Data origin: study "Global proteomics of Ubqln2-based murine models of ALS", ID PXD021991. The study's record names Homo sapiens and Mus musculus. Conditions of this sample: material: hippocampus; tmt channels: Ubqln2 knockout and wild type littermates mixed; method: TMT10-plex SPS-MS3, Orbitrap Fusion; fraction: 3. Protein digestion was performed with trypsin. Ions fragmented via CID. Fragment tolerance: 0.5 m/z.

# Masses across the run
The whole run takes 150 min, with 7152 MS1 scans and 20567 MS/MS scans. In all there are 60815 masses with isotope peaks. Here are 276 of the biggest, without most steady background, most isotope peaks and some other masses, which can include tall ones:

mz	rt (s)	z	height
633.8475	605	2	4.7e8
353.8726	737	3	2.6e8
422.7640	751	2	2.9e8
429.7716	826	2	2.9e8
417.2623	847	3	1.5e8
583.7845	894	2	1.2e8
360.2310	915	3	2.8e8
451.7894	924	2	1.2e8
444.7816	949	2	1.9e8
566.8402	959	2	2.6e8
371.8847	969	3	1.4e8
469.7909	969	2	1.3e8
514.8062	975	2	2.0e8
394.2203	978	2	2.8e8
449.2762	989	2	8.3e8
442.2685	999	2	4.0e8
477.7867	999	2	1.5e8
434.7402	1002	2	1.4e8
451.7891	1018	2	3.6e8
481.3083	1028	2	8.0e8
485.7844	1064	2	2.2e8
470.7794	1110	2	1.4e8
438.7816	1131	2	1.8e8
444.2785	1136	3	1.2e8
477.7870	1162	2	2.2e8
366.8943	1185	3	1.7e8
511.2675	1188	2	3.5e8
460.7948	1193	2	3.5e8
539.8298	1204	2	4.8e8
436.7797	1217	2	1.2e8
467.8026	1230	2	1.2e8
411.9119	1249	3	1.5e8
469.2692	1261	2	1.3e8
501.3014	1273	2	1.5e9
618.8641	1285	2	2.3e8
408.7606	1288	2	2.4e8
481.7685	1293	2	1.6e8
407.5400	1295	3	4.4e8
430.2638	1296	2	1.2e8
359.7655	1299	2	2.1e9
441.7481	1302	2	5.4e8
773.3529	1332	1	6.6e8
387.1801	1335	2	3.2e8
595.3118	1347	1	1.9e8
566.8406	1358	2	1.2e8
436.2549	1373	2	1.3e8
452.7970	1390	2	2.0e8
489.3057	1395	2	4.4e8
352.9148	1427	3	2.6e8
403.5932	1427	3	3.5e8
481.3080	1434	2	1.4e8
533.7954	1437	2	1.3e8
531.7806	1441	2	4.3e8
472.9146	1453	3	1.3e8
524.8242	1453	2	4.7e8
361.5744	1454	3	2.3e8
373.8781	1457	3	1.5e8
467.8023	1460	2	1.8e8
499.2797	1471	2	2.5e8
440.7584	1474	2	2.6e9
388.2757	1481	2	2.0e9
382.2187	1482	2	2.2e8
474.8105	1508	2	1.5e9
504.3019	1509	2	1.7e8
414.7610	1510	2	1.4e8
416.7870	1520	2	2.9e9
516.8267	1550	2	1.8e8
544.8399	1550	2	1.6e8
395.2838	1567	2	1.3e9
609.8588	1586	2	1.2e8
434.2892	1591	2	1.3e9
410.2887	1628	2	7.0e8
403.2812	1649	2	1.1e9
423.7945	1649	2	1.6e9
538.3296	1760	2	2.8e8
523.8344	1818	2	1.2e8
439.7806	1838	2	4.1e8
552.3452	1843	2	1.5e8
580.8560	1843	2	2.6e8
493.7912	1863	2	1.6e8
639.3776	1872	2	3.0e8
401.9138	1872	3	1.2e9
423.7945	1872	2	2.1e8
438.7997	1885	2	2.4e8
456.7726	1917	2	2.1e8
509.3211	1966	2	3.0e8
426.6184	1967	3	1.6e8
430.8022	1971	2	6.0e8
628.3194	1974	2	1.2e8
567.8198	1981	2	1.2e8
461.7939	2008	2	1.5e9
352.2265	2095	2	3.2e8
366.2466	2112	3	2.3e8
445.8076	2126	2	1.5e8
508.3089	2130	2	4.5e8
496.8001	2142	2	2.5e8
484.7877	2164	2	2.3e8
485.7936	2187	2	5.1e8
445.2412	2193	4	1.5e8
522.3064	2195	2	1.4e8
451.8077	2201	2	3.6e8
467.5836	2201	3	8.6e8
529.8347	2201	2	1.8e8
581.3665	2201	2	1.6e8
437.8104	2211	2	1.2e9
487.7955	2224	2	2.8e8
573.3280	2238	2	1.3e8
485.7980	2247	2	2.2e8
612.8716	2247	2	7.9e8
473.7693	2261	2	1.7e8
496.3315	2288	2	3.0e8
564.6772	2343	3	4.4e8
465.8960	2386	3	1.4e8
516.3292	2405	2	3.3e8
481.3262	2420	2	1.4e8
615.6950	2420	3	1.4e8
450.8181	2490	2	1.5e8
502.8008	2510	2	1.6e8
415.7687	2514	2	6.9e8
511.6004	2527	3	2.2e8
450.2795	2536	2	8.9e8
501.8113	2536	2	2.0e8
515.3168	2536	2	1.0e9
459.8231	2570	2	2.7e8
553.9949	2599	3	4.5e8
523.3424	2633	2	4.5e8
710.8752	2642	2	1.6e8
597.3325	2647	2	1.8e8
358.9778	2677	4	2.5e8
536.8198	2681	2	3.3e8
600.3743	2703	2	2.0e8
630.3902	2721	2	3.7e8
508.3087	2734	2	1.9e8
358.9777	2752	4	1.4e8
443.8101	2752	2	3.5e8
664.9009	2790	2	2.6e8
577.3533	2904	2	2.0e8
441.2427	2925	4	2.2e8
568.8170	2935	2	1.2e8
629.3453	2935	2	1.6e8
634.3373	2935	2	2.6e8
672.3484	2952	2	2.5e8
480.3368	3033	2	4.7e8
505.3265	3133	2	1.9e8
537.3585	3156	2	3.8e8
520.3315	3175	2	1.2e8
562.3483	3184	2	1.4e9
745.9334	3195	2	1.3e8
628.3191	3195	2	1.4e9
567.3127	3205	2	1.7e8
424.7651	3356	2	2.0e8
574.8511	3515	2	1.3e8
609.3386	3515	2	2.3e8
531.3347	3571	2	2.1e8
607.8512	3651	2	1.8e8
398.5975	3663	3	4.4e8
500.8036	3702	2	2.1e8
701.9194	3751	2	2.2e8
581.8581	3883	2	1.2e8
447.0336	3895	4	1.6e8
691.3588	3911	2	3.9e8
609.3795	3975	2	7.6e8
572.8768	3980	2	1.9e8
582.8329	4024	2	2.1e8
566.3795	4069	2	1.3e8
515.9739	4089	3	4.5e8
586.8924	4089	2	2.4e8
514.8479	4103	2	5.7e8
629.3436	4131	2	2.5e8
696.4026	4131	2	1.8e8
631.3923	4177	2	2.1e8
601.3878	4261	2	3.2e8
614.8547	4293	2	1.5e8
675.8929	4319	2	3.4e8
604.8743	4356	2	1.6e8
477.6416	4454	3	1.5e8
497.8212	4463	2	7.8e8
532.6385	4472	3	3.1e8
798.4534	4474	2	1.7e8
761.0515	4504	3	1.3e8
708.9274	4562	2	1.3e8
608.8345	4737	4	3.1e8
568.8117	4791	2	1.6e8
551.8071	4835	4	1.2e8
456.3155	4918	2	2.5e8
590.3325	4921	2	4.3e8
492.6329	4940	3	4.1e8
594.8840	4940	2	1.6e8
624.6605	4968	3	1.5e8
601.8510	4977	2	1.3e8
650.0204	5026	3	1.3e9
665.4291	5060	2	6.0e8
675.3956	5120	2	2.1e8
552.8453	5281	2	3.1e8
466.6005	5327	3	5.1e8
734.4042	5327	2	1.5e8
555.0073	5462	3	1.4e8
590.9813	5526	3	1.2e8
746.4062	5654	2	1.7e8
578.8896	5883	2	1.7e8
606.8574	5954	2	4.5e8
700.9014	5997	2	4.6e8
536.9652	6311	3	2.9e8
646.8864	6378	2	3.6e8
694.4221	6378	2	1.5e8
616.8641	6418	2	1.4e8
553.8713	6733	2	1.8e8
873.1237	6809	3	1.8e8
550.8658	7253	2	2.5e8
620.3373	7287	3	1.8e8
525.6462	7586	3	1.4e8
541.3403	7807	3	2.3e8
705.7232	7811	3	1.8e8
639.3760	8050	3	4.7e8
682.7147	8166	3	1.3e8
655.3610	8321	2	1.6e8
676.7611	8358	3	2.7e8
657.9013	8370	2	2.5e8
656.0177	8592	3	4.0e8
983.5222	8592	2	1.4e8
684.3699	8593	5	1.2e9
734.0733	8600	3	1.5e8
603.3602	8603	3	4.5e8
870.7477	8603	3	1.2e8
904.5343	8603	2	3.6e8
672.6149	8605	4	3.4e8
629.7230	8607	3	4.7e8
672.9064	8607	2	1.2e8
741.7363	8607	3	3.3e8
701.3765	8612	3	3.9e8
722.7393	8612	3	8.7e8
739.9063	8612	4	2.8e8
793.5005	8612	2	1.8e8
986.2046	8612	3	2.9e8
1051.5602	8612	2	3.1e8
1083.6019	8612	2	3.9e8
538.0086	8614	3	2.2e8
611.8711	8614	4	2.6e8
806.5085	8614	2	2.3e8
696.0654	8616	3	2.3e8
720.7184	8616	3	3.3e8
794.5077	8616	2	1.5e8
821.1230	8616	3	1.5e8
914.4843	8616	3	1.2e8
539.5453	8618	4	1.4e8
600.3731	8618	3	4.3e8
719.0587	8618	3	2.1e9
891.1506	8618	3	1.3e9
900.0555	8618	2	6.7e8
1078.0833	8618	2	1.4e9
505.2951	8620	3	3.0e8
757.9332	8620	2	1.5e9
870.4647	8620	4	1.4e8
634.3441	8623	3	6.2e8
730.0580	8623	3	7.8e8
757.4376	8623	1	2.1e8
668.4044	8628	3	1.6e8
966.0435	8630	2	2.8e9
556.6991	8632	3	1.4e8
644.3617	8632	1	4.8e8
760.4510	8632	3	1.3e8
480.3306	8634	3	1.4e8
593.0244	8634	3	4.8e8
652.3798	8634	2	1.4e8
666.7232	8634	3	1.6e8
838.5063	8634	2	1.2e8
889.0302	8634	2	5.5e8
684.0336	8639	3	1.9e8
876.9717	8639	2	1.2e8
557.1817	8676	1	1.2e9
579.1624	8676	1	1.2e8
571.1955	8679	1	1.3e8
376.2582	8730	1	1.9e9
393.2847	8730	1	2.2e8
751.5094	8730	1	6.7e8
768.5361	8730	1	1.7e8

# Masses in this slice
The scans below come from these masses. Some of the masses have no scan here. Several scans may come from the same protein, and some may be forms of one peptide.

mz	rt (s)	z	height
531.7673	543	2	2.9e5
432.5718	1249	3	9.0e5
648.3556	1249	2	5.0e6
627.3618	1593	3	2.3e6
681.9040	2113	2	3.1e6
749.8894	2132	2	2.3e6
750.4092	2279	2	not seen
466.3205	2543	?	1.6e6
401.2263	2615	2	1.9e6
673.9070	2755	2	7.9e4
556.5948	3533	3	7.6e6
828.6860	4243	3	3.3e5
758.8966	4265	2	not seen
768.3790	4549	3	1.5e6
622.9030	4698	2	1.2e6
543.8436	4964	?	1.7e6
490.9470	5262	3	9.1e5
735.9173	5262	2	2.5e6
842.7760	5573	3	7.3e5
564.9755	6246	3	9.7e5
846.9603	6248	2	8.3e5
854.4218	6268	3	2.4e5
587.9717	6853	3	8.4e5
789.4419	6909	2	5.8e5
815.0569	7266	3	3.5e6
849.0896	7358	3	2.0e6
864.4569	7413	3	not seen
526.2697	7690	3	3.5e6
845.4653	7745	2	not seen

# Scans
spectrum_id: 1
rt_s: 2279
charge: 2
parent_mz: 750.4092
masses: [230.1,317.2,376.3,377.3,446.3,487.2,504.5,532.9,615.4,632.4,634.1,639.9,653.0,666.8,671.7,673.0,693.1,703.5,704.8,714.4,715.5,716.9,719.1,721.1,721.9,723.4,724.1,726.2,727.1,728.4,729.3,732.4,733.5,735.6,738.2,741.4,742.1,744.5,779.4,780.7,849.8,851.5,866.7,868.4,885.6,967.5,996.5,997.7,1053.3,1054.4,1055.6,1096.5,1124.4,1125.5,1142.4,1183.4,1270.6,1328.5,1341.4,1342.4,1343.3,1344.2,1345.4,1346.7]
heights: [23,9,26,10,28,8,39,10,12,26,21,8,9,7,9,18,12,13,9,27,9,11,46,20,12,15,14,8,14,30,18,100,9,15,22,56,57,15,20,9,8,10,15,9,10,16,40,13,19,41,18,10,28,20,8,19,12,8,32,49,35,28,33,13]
Identified fragments:
741.4  prec-H2O++
1054.4  y8
996.5  b7
504.5  y3
446.3  b2
1124.4  b9
376.3  y1
632.4  y4
634.1  b4
779.4  y5
1125.5  b9 13C
1053.3  b8
1183.4  y9
967.5  y7
866.7  y6
997.7  b7 13C
615.4  y4-NH3
317.2  b1
868.4  b6
487.2  y3-NH3
ID: [TMT6plex]-SESTSFQGAK[TMT6plex], probability 99%
Protein: Protein ELFN1 (Elfn1, Q8C8T7)

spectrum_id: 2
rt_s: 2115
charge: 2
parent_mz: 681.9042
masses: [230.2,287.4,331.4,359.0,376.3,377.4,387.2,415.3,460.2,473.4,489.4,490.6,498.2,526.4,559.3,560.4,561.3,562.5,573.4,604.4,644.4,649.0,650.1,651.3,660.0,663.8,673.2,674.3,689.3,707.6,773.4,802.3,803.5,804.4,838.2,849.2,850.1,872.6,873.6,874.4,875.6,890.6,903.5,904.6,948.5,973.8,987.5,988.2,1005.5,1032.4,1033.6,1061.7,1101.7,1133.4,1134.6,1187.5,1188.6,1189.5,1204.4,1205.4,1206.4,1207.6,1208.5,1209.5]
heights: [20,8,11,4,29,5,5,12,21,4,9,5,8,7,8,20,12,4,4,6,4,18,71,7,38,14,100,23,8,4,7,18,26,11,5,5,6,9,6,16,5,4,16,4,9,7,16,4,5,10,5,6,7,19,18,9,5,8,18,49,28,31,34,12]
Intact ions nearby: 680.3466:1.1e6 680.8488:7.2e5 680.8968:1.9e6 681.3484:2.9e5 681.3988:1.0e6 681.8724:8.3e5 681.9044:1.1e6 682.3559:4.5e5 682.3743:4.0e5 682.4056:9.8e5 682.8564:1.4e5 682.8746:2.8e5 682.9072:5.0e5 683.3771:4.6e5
Identified fragments:
673.2  prec-H2O++
376.3  y1
803.5  b5
460.2  b2
560.4  y3
903.5  y6
987.5  b7
874.4  b6
561.3  b3
804.4  b5 13C
1032.4  y7
489.4  y2
689.3  b4
377.4  y1 13C
1033.6  y7 13C
875.6  b6 13C
904.6  y6 13C
ID: [TMT6plex]-TETQNALK[TMT6plex], probability 99%
Protein: Transcriptional regulator ATRX (Atrx, Q61687)

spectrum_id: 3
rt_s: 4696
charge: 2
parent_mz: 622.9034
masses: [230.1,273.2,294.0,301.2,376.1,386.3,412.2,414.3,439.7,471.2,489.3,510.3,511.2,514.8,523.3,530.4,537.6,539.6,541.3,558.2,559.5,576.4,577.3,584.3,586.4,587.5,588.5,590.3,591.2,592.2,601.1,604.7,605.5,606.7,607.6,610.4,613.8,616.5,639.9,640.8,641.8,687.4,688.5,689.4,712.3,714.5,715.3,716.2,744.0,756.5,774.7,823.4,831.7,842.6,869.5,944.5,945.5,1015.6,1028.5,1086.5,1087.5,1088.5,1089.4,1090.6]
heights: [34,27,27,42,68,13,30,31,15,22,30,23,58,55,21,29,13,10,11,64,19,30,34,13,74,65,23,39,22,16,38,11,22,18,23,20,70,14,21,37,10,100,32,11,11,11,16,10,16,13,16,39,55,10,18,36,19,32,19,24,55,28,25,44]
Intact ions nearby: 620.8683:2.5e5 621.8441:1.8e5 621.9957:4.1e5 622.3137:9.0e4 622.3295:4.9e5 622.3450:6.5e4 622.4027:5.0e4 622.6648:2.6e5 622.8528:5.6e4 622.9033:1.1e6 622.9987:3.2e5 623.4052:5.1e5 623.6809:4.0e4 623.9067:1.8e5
Identified fragments:
687.4  y4
613.8  prec-H2O++
376.1  y1
558.2  b4
301.2  b1
590.3  y3
944.5  y7
688.5  y4 13C
414.3  b2
489.3  y2
273.2  a1
471.2  b3
945.5  y7 13C
869.5  b7
386.3  a2
756.5  b6
ID: [TMT6plex]-ALGSPTLK[TMT6plex], probability 99%
Protein: Protein FAM110B (Fam110b, Q8C739)

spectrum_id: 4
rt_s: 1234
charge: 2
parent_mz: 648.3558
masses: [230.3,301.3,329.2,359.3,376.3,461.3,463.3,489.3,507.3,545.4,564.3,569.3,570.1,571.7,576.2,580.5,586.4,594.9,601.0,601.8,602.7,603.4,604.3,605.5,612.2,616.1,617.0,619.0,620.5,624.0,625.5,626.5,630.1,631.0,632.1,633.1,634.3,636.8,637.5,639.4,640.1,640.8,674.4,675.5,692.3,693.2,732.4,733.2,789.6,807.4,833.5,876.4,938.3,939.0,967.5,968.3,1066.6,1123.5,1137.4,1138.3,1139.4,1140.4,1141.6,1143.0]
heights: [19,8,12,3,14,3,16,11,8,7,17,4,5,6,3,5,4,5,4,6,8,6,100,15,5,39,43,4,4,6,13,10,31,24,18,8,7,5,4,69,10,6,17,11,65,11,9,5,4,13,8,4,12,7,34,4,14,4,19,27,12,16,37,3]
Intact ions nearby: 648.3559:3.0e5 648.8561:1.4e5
Identified fragments:
604.3  b3
639.4  prec-H2O++
692.3  y4
967.5  y6
674.4  y4-H2O
564.3  y3
463.3  y2
376.3  y1
807.4  y5
329.2  b1
693.2  y4 13C
489.3  b2
732.4  b4
301.3  a1
833.5  b5
586.4  b3-H2O
968.3  y6 13C
359.3  y1-NH3
576.2  a3
461.3  a2
ID: [TMT6plex]-VC[Carbamidomethyl]DQTSK[TMT6plex], probability 99%
Protein: Transcriptional regulator ATRX (Atrx, Q61687)

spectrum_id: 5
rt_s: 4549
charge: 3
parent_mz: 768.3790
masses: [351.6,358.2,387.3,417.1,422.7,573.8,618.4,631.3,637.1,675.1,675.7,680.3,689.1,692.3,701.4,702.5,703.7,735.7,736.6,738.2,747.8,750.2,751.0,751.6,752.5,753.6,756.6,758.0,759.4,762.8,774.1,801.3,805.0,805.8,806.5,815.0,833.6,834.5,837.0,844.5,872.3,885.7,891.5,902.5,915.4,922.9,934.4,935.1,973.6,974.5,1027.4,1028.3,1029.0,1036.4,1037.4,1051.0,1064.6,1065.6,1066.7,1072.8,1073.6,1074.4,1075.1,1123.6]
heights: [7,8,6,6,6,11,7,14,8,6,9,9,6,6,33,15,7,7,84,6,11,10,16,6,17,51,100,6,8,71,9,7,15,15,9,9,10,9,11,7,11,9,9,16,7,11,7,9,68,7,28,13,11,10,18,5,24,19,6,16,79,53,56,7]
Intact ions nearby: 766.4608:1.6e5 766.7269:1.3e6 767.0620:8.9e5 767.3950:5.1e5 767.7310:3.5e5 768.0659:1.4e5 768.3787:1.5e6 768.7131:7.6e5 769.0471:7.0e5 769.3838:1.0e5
Identified fragments:
756.6  b13-H2O++
762.8  prec-H2O+++
973.6  y22++
701.4  b12++
902.5  y11
631.3  b4
837.0  y19++
922.9  y21++
872.3  y20++ or b16++
1036.4  b21++ or y12-NH3
891.5  b17-H2O++
935.1  b18-H2O++
815.0  b14++
358.2  b1
915.4  b8
844.5  b7
618.4  y8
801.3  y18++
417.1  y5
692.3  b12-H2O++
ID: [TMT6plex]-QTTAAAAATFSEQVGGGSGGAGR with a sodium ion in place of a proton (+21.982 Da); the site is not settled, probability 90%
Protein: Synapsin-1 (Syn1, O88935)

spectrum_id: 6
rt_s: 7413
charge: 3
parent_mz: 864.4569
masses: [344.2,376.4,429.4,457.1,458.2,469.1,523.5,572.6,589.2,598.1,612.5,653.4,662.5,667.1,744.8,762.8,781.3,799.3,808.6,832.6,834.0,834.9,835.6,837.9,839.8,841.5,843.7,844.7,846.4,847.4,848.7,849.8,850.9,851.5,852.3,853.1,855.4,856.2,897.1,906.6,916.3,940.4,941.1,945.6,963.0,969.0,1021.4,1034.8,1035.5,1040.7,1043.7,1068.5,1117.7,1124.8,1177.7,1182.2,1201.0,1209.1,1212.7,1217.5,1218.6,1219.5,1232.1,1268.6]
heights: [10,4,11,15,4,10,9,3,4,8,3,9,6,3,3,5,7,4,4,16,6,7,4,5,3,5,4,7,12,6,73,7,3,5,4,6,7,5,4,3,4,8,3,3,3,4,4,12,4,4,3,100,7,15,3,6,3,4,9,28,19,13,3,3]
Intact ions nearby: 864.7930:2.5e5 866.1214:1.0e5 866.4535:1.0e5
Identified fragments:
1068.5  b7
1124.8  y16++
457.1  b2
1034.8  b15++
469.1  y5++
344.2  b1
523.5  y2
653.4  y8-H2O++
940.4  b6
598.1  y7++
781.3  y4
662.5  y8++
458.2  b2 13C
1268.6  b9
963.0  y13++
ID: [TMT6plex]-NIPIC[Carbamidomethyl]LQAEEQEREEFK[TMT6plex], probability 99%
Protein: Isoform 2 of Glutamate receptor-interacting protein 1 (Grip1, Q925T6-2)

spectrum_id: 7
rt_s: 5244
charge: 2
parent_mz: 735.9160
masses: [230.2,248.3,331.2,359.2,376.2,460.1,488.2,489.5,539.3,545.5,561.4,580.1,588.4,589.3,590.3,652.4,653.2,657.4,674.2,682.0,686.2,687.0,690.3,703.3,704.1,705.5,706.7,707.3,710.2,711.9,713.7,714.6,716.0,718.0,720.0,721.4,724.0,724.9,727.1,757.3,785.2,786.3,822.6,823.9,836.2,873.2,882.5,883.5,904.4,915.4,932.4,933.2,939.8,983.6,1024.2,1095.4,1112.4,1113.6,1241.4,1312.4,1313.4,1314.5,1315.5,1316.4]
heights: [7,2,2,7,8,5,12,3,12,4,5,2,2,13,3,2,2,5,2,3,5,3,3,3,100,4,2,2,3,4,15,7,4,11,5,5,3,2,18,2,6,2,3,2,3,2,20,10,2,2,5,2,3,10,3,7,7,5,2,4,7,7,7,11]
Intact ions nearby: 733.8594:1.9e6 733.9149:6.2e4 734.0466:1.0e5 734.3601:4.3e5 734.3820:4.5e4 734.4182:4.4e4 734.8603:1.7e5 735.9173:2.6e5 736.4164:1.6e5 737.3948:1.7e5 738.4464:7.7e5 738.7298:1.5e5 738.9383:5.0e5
Identified fragments:
882.5  y5
727.1  prec-H2O++
589.3  b3
488.2  b2
539.3  y2
983.6  y6
883.5  y5 13C
376.2  y1
1112.4  y7
932.4  b6
460.1  a2
590.3  b3 13C
331.2  a1
ID: [TMT6plex]-EETPVFYK[TMT6plex], probability 99%
Protein: Plexin-C1 (Plxnc1, Q9QZC2)

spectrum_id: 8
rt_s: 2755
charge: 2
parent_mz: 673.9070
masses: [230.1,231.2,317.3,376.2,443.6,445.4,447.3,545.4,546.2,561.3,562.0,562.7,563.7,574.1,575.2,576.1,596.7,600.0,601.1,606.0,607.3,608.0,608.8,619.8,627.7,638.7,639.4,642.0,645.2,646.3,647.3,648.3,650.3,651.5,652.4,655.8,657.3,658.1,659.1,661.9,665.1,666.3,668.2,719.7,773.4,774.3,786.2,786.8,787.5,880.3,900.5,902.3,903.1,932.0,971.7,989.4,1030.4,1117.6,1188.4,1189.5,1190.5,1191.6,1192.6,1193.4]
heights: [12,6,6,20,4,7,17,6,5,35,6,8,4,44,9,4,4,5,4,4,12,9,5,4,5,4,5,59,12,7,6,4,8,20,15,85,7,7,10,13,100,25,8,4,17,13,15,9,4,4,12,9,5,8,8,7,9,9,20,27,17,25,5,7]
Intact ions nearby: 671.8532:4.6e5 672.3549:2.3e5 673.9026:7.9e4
Identified fragments:
665.1  prec-H2O++
574.1  b3
561.3  y3
376.2  y1
447.3  y2
773.4  y5
786.2  b5
900.5  b6
902.3  y6
575.2  b3 13C
1030.4  y7
971.7  b7
657.3  y4-NH3
ID: [TMT6plex]-SQEVINAK[TMT6plex], probability 95%
Protein: Protein FAM110B (Fam110b, Q8C739)

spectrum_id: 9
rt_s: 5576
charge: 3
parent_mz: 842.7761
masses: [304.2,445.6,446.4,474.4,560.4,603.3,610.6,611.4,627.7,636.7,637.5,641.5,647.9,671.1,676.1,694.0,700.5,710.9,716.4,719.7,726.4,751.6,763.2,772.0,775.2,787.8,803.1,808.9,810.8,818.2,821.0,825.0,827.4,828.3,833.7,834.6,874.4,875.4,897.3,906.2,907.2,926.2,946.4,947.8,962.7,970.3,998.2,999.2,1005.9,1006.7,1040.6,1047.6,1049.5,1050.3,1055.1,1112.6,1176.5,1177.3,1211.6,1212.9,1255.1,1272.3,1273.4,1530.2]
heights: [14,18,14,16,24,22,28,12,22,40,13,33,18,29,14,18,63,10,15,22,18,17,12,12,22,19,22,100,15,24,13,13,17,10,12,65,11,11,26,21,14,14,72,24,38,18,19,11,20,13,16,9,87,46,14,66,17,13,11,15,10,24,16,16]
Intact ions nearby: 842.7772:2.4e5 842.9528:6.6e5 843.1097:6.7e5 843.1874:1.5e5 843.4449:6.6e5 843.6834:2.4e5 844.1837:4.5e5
Identified fragments:
962.7  b14++
610.6  b7++
719.7  b9++
603.3  y5
906.2  b13++
998.2  b15++
970.3  y18++
827.4  b11++
1176.5  y11 or b18++
716.4  y6
304.2  y2
676.1  b8++
763.2  b10++
874.4  y8
ID: [TMT6plex]-K[TMT6plex]TSDVETMSSQSALALDER, probability 99%
Protein: Microtubule-associated protein 1B (Map1b, P14873)

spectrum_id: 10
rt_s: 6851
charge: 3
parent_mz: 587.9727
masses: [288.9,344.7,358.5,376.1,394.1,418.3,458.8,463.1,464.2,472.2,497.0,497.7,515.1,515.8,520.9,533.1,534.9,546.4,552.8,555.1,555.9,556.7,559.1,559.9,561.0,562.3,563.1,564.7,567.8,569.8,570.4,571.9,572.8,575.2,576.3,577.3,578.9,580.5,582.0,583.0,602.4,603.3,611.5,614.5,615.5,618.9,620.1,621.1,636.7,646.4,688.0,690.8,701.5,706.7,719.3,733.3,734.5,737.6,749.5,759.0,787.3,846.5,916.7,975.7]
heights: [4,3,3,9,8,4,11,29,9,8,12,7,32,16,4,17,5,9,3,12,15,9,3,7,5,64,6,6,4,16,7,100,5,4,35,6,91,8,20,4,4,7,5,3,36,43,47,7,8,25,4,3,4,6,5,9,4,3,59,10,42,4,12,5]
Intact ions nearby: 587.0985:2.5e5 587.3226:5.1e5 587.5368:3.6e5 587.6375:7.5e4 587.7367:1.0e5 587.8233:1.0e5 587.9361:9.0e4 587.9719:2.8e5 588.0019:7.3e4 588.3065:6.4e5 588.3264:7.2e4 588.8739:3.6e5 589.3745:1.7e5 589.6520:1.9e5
Identified fragments:
571.9  b8++
620.1  y5
787.3  b5
615.5  b9++
515.1  b7++
582.0  prec-H2O+++
533.1  y4
458.8  b6++
733.3  y6
621.1  y5 13C
846.5  y7
ID: [TMT6plex]-AQQMVEILSDENR, probability 99%
Protein: Angiomotin (Amot, Q8VHG2)

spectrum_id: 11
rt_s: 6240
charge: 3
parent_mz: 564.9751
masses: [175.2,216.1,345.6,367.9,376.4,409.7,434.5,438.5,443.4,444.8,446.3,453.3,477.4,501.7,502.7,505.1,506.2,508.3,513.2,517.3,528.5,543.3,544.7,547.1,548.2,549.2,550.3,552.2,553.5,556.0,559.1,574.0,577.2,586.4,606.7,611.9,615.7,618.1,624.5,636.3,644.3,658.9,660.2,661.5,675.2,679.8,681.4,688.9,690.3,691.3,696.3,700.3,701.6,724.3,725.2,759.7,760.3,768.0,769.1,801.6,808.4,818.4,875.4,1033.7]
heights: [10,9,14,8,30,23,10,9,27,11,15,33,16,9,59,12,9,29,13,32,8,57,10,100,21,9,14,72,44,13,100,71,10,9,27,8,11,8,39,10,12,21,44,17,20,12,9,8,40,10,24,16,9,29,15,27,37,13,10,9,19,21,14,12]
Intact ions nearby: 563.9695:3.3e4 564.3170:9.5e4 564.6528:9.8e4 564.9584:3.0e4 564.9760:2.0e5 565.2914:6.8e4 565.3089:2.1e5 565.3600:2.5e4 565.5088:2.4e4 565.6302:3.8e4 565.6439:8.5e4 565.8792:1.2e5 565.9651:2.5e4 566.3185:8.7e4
Identified fragments:
547.1  y5
574.0  b8++
502.7  y9++
660.2  y6
690.3  b4
624.5  b9++
760.3  b12++
453.3  b6++
517.3  b7++
508.3  b7-H2O++
724.3  b11++
818.4  b5
548.2  y5 13C
446.3  y4
875.4  y8
577.2  b3
691.3  b4 13C
438.5  y8++
688.9  b10++
ID: [TMT6plex]-EFAIQSQITEAAR, probability 99%
Protein: FERM domain-containing protein 4A (Frmd4a, Q8BIE6)

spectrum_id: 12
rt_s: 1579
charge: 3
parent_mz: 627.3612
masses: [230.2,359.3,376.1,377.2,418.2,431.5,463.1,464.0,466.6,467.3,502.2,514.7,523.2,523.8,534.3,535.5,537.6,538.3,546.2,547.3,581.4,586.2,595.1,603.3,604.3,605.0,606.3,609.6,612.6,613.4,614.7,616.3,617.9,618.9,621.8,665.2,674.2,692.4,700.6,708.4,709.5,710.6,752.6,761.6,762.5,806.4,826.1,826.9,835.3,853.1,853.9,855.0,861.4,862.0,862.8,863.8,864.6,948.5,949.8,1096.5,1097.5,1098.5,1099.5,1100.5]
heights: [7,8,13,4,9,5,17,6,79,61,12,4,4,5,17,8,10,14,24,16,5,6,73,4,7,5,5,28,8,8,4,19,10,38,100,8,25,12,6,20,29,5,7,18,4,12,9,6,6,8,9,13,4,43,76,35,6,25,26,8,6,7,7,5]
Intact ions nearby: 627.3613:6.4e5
Identified fragments:
595.1  b7++
467.3  b4++
709.5  b10++
674.2  b9++
948.5  y8
761.6  y11++
534.3  y3
463.1  y2
538.3  b6++
376.1  y1
502.2  b5++ or y11-H2O+++
692.4  y5
806.4  y6
604.3  y4-NH3
464.0  y2 13C
603.3  y4-H2O
377.2  y1 13C
ID: [TMT6plex]-ETK[TMT6plex]N[Deamidated]AANASASK[TMT6plex], probability 95%
Protein: Microtubule-associated protein 1B (Map1b, P14873)

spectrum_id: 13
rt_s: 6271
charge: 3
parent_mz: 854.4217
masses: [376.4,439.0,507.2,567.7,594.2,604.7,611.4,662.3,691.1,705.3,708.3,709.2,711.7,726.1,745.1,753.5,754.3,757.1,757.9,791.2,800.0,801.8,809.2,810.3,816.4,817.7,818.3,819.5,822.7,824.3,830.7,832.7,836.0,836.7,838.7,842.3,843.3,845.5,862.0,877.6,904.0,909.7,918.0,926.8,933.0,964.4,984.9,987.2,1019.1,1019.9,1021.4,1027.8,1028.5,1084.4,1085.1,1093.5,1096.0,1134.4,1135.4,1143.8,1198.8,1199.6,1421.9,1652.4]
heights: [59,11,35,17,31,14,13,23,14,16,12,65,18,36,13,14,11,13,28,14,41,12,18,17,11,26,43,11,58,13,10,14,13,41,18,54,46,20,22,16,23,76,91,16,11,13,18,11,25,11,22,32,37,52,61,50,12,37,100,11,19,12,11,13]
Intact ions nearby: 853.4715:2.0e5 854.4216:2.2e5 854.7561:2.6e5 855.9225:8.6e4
Identified fragments:
918.0  b16-H2O++
909.7  y6
709.2  y4
376.4  y1
822.7  y5
1084.4  b19-H2O++
1093.5  b19++
1134.4  b9
507.2  y2
1027.8  b18++
594.2  y3
1019.1  b18-H2O++
662.3  b4
1021.4  b8
984.9  b17++
711.7  b12++
926.8  b16++
705.3  y11-H2O++
753.5  b13-H2O++
611.4  b10++
964.4  b7
ID: [TMT6plex]-GDM[Oxidation]ISQSGLSNSTESLDSMK[TMT6plex], probability 99%
Protein: Disks large-associated protein 1 (Dlgap1, Q9D415)

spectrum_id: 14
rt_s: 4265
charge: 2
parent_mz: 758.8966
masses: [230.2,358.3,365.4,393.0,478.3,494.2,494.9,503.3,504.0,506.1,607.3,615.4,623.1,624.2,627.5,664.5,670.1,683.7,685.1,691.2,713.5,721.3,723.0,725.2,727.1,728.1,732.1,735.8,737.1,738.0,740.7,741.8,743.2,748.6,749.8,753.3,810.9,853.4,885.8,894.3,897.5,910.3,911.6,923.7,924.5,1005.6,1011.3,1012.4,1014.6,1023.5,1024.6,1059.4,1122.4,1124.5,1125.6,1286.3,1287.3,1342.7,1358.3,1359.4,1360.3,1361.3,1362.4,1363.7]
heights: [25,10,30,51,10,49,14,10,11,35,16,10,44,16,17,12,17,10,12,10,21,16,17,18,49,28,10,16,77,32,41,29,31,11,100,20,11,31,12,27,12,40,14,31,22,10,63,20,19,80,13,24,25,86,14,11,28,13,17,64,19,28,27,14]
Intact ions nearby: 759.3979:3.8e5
Identified fragments:
749.8  prec-H2O++
1124.5  y10
1023.5  b7
1011.3  y9
393.0  b1
494.2  y4
623.1  y5
910.3  y8
506.1  b2 or y9++
853.4  y7
894.3  b6
1122.4  b8
1012.4  y9 13C
607.3  b3
624.2  y5 13C
1125.6  y10 13C
1024.6  b7 13C
1342.7  b10
478.3  a2
ID: [TMT6plex]-YLTGTEEVYGR, probability 99%
Protein: Isoform 2 of Protein FAM171B (Fam171b, Q14CH0-2) (or a close relative)

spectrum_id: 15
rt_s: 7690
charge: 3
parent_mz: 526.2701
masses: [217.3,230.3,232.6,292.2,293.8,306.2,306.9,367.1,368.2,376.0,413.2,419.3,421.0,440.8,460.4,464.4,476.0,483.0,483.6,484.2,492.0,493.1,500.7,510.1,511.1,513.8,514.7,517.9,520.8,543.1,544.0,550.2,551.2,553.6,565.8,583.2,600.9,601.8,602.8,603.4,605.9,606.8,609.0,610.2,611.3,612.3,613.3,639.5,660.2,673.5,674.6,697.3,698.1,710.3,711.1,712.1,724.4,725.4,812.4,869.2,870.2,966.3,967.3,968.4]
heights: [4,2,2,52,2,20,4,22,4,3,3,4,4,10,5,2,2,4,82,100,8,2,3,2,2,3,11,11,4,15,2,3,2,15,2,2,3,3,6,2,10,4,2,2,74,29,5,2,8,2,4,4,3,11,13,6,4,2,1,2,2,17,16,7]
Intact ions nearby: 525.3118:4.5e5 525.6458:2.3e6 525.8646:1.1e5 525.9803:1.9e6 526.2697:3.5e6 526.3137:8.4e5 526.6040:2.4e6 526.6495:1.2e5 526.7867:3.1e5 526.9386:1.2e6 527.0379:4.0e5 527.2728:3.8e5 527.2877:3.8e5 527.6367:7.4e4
Identified fragments:
483.6  y8++
611.3  b3
612.3  b3 13C
367.1  b1
306.2  b3++
966.3  y8
514.7  b7++
605.9  y10++
440.8  b6++
697.3  y5
368.2  b1 13C
419.3  y3
550.2  y4
869.2  y7
ID: [TMT6plex]-HPFPGDFMFPR, probability 99%
Protein: Isoform 2 of Neural cell adhesion molecule L1-like protein (Chl1, P70232-2) (or a close relative)

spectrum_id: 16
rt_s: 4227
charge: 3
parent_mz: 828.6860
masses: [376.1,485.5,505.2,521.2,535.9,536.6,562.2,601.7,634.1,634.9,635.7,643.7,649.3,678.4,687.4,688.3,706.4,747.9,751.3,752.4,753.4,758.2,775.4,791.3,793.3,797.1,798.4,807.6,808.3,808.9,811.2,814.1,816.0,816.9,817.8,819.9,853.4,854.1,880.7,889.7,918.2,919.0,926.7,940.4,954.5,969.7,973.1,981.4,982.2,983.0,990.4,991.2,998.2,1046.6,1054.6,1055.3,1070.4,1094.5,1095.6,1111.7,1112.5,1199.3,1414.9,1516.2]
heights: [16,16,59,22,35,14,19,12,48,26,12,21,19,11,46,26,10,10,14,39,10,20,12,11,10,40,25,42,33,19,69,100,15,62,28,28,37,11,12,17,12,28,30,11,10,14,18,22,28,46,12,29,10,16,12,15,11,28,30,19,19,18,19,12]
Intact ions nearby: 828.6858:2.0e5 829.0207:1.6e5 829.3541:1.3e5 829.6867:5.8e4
Identified fragments:
816.9  y12++
505.2  y2
634.1  y3
687.4  y10++
797.1  y4
853.4  b8
535.9  y7++
982.2  b9 or y16++
981.4  b18-H2O++
521.2  b4
643.7  y9++ or b12++
758.2  b14++
649.3  b6
1199.3  y8
889.7  y13++
376.1  y1
1054.6  b19++
990.4  b18++
918.2  y14++
1070.4  y7
ID: FEDEGAGFEESSETGDYEEK[TMT6plex], probability 99%
Protein: Microtubule-associated protein 1B (Map1b, P14873)

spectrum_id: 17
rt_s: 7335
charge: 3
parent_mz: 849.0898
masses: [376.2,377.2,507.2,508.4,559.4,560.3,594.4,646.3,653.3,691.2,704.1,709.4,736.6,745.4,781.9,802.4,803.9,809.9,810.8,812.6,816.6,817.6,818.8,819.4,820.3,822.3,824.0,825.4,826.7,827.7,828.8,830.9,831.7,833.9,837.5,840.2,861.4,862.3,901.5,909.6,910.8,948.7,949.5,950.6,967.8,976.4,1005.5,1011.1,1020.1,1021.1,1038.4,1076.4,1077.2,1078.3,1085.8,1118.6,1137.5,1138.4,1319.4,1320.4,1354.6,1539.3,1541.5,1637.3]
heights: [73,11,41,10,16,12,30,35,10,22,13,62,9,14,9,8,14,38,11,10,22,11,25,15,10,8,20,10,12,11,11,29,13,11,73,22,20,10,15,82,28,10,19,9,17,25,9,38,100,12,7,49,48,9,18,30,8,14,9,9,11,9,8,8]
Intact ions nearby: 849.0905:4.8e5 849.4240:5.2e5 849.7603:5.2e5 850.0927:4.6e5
Against scan 13, this peptide measures about 16.00 Da lighter. Recurring here: that scan's y1, y2, y3, y4, y5 and y6. Shifted by that mass, divided by the ion's charge: scan 13's b4 to 646.3, b8 to 1005.5, b9 to 1118.6, b12++ to 704.1, b17++ to 976.4.
Identified fragments:
1020.1  b18++
909.6  y6
376.2  y1
709.4  y4
1076.4  b19-H2O++
507.2  y2
1011.1  b18-H2O++
809.9  b14-H2O++
646.3  b4
1118.6  b9
594.4  y3
910.8  y6 13C
976.4  b17++
818.8  b14++
861.4  b6
1085.8  b19++
745.4  b13-H2O++
704.1  b12++
833.9  y14-H2O++
377.2  y1 13C
862.3  b6 13C
508.4  y2 13C
1005.5  b8
822.3  y5
1038.4  y7
ID: [TMT6plex]-GDMISQSGLSNSTESLDSMK[TMT6plex], probability 99%
Protein: Disks large-associated protein 1 (Dlgap1, Q9D415)

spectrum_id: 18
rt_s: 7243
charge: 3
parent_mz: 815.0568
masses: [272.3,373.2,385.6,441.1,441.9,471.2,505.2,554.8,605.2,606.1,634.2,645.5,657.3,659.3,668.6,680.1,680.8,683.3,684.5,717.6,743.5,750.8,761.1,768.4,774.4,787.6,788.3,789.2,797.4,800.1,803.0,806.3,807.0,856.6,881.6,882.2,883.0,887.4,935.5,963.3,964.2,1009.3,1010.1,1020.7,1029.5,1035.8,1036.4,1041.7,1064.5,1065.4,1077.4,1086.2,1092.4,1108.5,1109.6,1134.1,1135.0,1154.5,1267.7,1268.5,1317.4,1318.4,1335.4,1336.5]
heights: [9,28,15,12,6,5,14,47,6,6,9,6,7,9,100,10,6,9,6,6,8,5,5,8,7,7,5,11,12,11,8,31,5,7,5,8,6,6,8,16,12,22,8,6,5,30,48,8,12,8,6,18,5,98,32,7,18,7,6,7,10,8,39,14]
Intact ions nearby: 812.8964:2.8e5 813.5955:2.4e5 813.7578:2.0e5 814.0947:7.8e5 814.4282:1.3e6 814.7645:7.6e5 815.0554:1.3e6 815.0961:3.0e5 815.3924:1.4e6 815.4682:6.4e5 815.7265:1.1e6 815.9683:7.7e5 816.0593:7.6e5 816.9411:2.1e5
Identified fragments:
668.6  y11++
1108.5  b7
1036.4  b15++
554.8  b7++
1335.4  y11
1109.6  b7 13C
373.2  y3
1009.3  b6
1135.0  b17++
1086.2  b16++
1336.5  y11 13C
505.2  b6++
441.1  b5++
789.2  b11++
680.1  y6
1317.4  y11-H2O
272.3  y2
659.3  y11-H2O++
1010.1  b6 13C
768.4  b4
605.2  b3
1077.4  b16-H2O++
1092.4  y9-H2O
ID: [TMT6plex]-SC[Carbamidomethyl]QYLQVPQDEWSGYTPR, probability 90%
Protein: Disks large-associated protein 1 (Dlgap1, Q9D415)

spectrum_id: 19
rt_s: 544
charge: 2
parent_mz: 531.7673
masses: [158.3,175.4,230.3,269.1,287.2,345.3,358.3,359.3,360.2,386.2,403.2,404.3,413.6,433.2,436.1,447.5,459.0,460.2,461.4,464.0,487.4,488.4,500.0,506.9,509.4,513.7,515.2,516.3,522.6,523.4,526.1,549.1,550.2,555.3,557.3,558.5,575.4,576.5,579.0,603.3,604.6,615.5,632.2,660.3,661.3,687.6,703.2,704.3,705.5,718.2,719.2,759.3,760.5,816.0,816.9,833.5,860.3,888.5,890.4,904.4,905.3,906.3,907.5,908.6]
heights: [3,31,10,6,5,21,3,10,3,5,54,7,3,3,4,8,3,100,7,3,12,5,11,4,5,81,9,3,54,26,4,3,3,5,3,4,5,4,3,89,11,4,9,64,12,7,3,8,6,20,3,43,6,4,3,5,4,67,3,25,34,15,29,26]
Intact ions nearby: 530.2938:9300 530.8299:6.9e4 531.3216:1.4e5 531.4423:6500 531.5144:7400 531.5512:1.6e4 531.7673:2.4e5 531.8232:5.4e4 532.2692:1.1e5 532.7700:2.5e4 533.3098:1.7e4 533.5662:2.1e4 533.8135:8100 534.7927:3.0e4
Identified fragments:
460.2  y4 or a2
603.3  b3
888.5  b6
522.6  prec-H2O++
175.4  y1
345.3  y3
359.3  b1
704.3  y6
557.3  y5-H2O
360.2  b1 13C
ID: [TMT6plex]-EEDDGLR, probability 45%; else [TMT6plex]-DDAEVER, probability 10%
The evidence is split between these peptides.
Protein: Shieldin complex subunit 1 (SHLD1, Q8IYI0, Homo sapiens), if the peptide is right

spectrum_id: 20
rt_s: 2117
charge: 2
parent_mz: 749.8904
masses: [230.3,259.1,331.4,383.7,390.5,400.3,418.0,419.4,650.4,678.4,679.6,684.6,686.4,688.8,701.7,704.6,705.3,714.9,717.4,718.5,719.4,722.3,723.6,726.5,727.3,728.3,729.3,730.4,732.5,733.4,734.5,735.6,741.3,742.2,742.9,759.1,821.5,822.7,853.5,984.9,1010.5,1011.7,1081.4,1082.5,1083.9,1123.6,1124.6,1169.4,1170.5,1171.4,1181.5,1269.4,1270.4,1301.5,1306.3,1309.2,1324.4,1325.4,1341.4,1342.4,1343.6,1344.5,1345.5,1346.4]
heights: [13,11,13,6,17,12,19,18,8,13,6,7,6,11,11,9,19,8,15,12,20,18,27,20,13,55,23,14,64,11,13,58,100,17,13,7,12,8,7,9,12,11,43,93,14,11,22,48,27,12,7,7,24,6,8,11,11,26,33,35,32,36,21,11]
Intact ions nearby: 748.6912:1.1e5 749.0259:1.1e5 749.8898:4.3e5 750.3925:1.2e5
Identified fragments:
1081.4  y11
418.0  b2
717.4  y8-NH3
678.4  b4
331.4  b1
734.5  y8
400.3  b2-H2O
821.5  y9
1010.5  b8
1123.6  b9
650.4  a4
ID: [TMT6plex]-TSPYSSTGLGGSR, probability 99%
Protein: Phosphatase and actin regulator (Phactr2, Q91VK6)

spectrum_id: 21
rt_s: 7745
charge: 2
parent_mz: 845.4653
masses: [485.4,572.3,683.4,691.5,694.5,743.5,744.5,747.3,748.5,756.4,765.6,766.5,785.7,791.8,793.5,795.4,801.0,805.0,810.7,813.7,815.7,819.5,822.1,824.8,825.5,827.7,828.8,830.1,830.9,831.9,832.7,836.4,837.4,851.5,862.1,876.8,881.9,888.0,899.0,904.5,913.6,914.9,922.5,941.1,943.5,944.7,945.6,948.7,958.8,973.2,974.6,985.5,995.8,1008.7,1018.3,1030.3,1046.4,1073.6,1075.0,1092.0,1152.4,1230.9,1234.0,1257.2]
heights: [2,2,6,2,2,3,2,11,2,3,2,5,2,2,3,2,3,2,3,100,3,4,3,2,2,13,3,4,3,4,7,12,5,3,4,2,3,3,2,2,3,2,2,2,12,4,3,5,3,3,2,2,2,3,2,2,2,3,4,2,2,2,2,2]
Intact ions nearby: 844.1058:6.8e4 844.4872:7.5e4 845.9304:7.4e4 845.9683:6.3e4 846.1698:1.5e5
Identified fragments:
836.4  prec-H2O++
943.5  y8
747.3  b5
944.7  y8 13C
ID: [TMT6plex]-IAAM[Oxidation]DPIIC[Carbamidomethyl]TALR, probability 90%
Protein: 4'-phosphopantetheine phosphatase (Pank4, Q80YV4)

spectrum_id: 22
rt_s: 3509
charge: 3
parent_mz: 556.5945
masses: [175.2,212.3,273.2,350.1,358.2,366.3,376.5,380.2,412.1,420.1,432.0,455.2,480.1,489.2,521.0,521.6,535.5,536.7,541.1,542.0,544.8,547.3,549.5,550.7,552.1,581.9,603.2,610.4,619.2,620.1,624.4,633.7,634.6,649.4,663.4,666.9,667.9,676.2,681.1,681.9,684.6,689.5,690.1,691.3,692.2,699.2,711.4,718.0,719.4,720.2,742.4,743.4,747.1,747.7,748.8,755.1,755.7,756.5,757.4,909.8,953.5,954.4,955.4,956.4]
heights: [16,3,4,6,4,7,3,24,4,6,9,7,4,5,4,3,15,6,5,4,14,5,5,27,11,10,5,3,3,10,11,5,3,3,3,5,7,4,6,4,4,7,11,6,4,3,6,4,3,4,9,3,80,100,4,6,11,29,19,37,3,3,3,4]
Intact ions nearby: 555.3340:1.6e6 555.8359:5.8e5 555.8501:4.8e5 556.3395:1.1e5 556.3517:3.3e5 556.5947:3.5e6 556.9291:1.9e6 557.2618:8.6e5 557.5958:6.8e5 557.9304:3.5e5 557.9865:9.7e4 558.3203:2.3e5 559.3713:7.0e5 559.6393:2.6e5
Identified fragments:
747.7  b11++
550.7  prec-H2O+++
380.2  b5++
175.2  y1
624.4  b9++
690.1  b10++
552.1  y4
742.4  b5-NH3
432.0  b2
455.2  y7++
489.2  b3
603.2  b4
743.4  b5-NH3 13C
ID: [TMT6plex]-AMGNRPMEMMDR, probability 99%
Protein: cGMP-dependent 3',5'-cyclic phosphodiesterase (Pde2a, Q922S4)

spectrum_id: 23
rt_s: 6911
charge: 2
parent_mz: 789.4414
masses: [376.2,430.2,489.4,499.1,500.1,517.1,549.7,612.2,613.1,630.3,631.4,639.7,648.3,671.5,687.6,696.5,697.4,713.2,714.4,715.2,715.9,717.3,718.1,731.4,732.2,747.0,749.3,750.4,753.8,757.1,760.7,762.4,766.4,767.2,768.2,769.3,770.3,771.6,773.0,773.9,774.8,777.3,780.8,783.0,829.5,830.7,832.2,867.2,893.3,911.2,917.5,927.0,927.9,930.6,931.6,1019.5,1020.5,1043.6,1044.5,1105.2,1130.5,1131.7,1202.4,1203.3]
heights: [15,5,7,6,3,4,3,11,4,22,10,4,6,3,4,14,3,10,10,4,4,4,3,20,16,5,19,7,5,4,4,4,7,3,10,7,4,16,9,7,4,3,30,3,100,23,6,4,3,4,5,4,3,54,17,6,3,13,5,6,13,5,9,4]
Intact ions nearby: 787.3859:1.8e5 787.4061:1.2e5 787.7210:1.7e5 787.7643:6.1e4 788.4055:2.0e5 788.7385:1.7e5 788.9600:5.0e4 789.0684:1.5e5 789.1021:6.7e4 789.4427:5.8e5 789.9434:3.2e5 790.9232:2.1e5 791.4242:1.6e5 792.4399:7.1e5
Identified fragments:
829.5  y5
930.6  y6
780.8  prec-H2O++
830.7  y5 13C
630.3  b6-H2O or y9-H2O++
731.4  b7-H2O
749.3  b7
931.6  y6 13C
376.2  y1
696.5  y10++
1043.6  y7
1130.5  y8
1202.4  b11
489.4  y2
750.4  b7 13C
648.3  b6
1044.5  y7 13C
1131.7  y8 13C
430.2  b4-H2O
517.1  b5-H2O
1203.3  b11 13C
ID: SVNFSLTPNEIK[TMT6plex], probability 99%
Protein: Microtubule-associated protein 1B (Map1b, P14873)

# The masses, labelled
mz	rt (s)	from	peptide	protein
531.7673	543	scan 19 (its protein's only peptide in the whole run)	[TMT6plex]-EEDDGLR (only a guess)	SHLD1, if the peptide is right (rests on one peptide)
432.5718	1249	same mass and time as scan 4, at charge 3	[TMT6plex]-VC[Carbamidomethyl]DQTSK[TMT6plex]	Atrx
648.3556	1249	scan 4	[TMT6plex]-VC[Carbamidomethyl]DQTSK[TMT6plex]	Atrx
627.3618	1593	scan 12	[TMT6plex]-ETK[TMT6plex]N[Deamidated]AANASASK[TMT6plex]	Map1b
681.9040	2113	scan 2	[TMT6plex]-TETQNALK[TMT6plex]	Atrx
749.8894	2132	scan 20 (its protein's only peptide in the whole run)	[TMT6plex]-TSPYSSTGLGGSR	Phactr2 (rests on one peptide)
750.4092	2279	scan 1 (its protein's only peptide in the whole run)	[TMT6plex]-SESTSFQGAK[TMT6plex]	Elfn1 (rests on one peptide)
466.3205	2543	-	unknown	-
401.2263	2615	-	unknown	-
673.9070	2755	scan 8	[TMT6plex]-SQEVINAK[TMT6plex]	Fam110b
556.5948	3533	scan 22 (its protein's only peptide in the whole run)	[TMT6plex]-AMGNRPMEMMDR	Pde2a (rests on one peptide)
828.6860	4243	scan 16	FEDEGAGFEESSETGDYEEK[TMT6plex]	Map1b
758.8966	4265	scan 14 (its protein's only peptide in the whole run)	[TMT6plex]-YLTGTEEVYGR	Fam171b (or a close relative) (rests on one peptide)
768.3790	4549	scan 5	[TMT6plex]-QTTAAAAATFSEQVGGGSGGAGR, carrying a sodium ion in place of a proton (+21.982 Da) at an undetermined site	Syn1
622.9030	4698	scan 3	[TMT6plex]-ALGSPTLK[TMT6plex]	Fam110b
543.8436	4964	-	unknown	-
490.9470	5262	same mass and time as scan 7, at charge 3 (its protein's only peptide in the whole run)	[TMT6plex]-EETPVFYK[TMT6plex]	Plxnc1 (rests on one peptide)
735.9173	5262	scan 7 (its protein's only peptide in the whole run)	[TMT6plex]-EETPVFYK[TMT6plex]	Plxnc1 (rests on one peptide)
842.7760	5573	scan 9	[TMT6plex]-K[TMT6plex]TSDVETMSSQSALALDER	Map1b
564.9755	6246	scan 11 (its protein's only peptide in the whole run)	[TMT6plex]-EFAIQSQITEAAR	Frmd4a (rests on one peptide)
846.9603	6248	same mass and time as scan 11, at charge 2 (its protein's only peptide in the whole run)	[TMT6plex]-EFAIQSQITEAAR	Frmd4a (rests on one peptide)
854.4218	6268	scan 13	[TMT6plex]-GDM[Oxidation]ISQSGLSNSTESLDSMK[TMT6plex]	Dlgap1
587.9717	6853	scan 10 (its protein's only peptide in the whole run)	[TMT6plex]-AQQMVEILSDENR	Amot (rests on one peptide)
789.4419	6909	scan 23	SVNFSLTPNEIK[TMT6plex]	Map1b
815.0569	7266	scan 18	[TMT6plex]-SC[Carbamidomethyl]QYLQVPQDEWSGYTPR	Dlgap1
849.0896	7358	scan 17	[TMT6plex]-GDMISQSGLSNSTESLDSMK[TMT6plex]	Dlgap1
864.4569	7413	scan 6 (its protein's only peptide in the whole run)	[TMT6plex]-NIPIC[Carbamidomethyl]LQAEEQEREEFK[TMT6plex]	Grip1 (rests on one peptide)
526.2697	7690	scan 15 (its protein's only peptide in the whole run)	[TMT6plex]-HPFPGDFMFPR	Chl1 (or a close relative) (rests on one peptide)
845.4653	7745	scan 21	[TMT6plex]-IAAM[Oxidation]DPIIC[Carbamidomethyl]TALR	Pank4

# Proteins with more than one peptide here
- Scans 2 and 4: 2 peptides of Transcriptional regulator ATRX (Atrx, Q61687). These scans cover residues 307-313 and 1476-1483 of its 2476 residues.
- Scans 3 and 8: 2 peptides of Protein FAM110B (Fam110b, Q8C739). These scans cover residues 64-71 and 92-99 of its 366 residues.
- Scans 9, 12, 16 and 23: 4 peptides of Microtubule-associated protein 1B (Map1b, P14873). These scans cover residues 923-942, 1271-1282, 1472-1490 and 2315-2326 of its 2464 residues.
- Scans 13, 17 and 18: 2 peptides of Disks large-associated protein 1 (Dlgap1, Q9D415). These scans cover residues 320-337 and 594-613 of its 992 residues.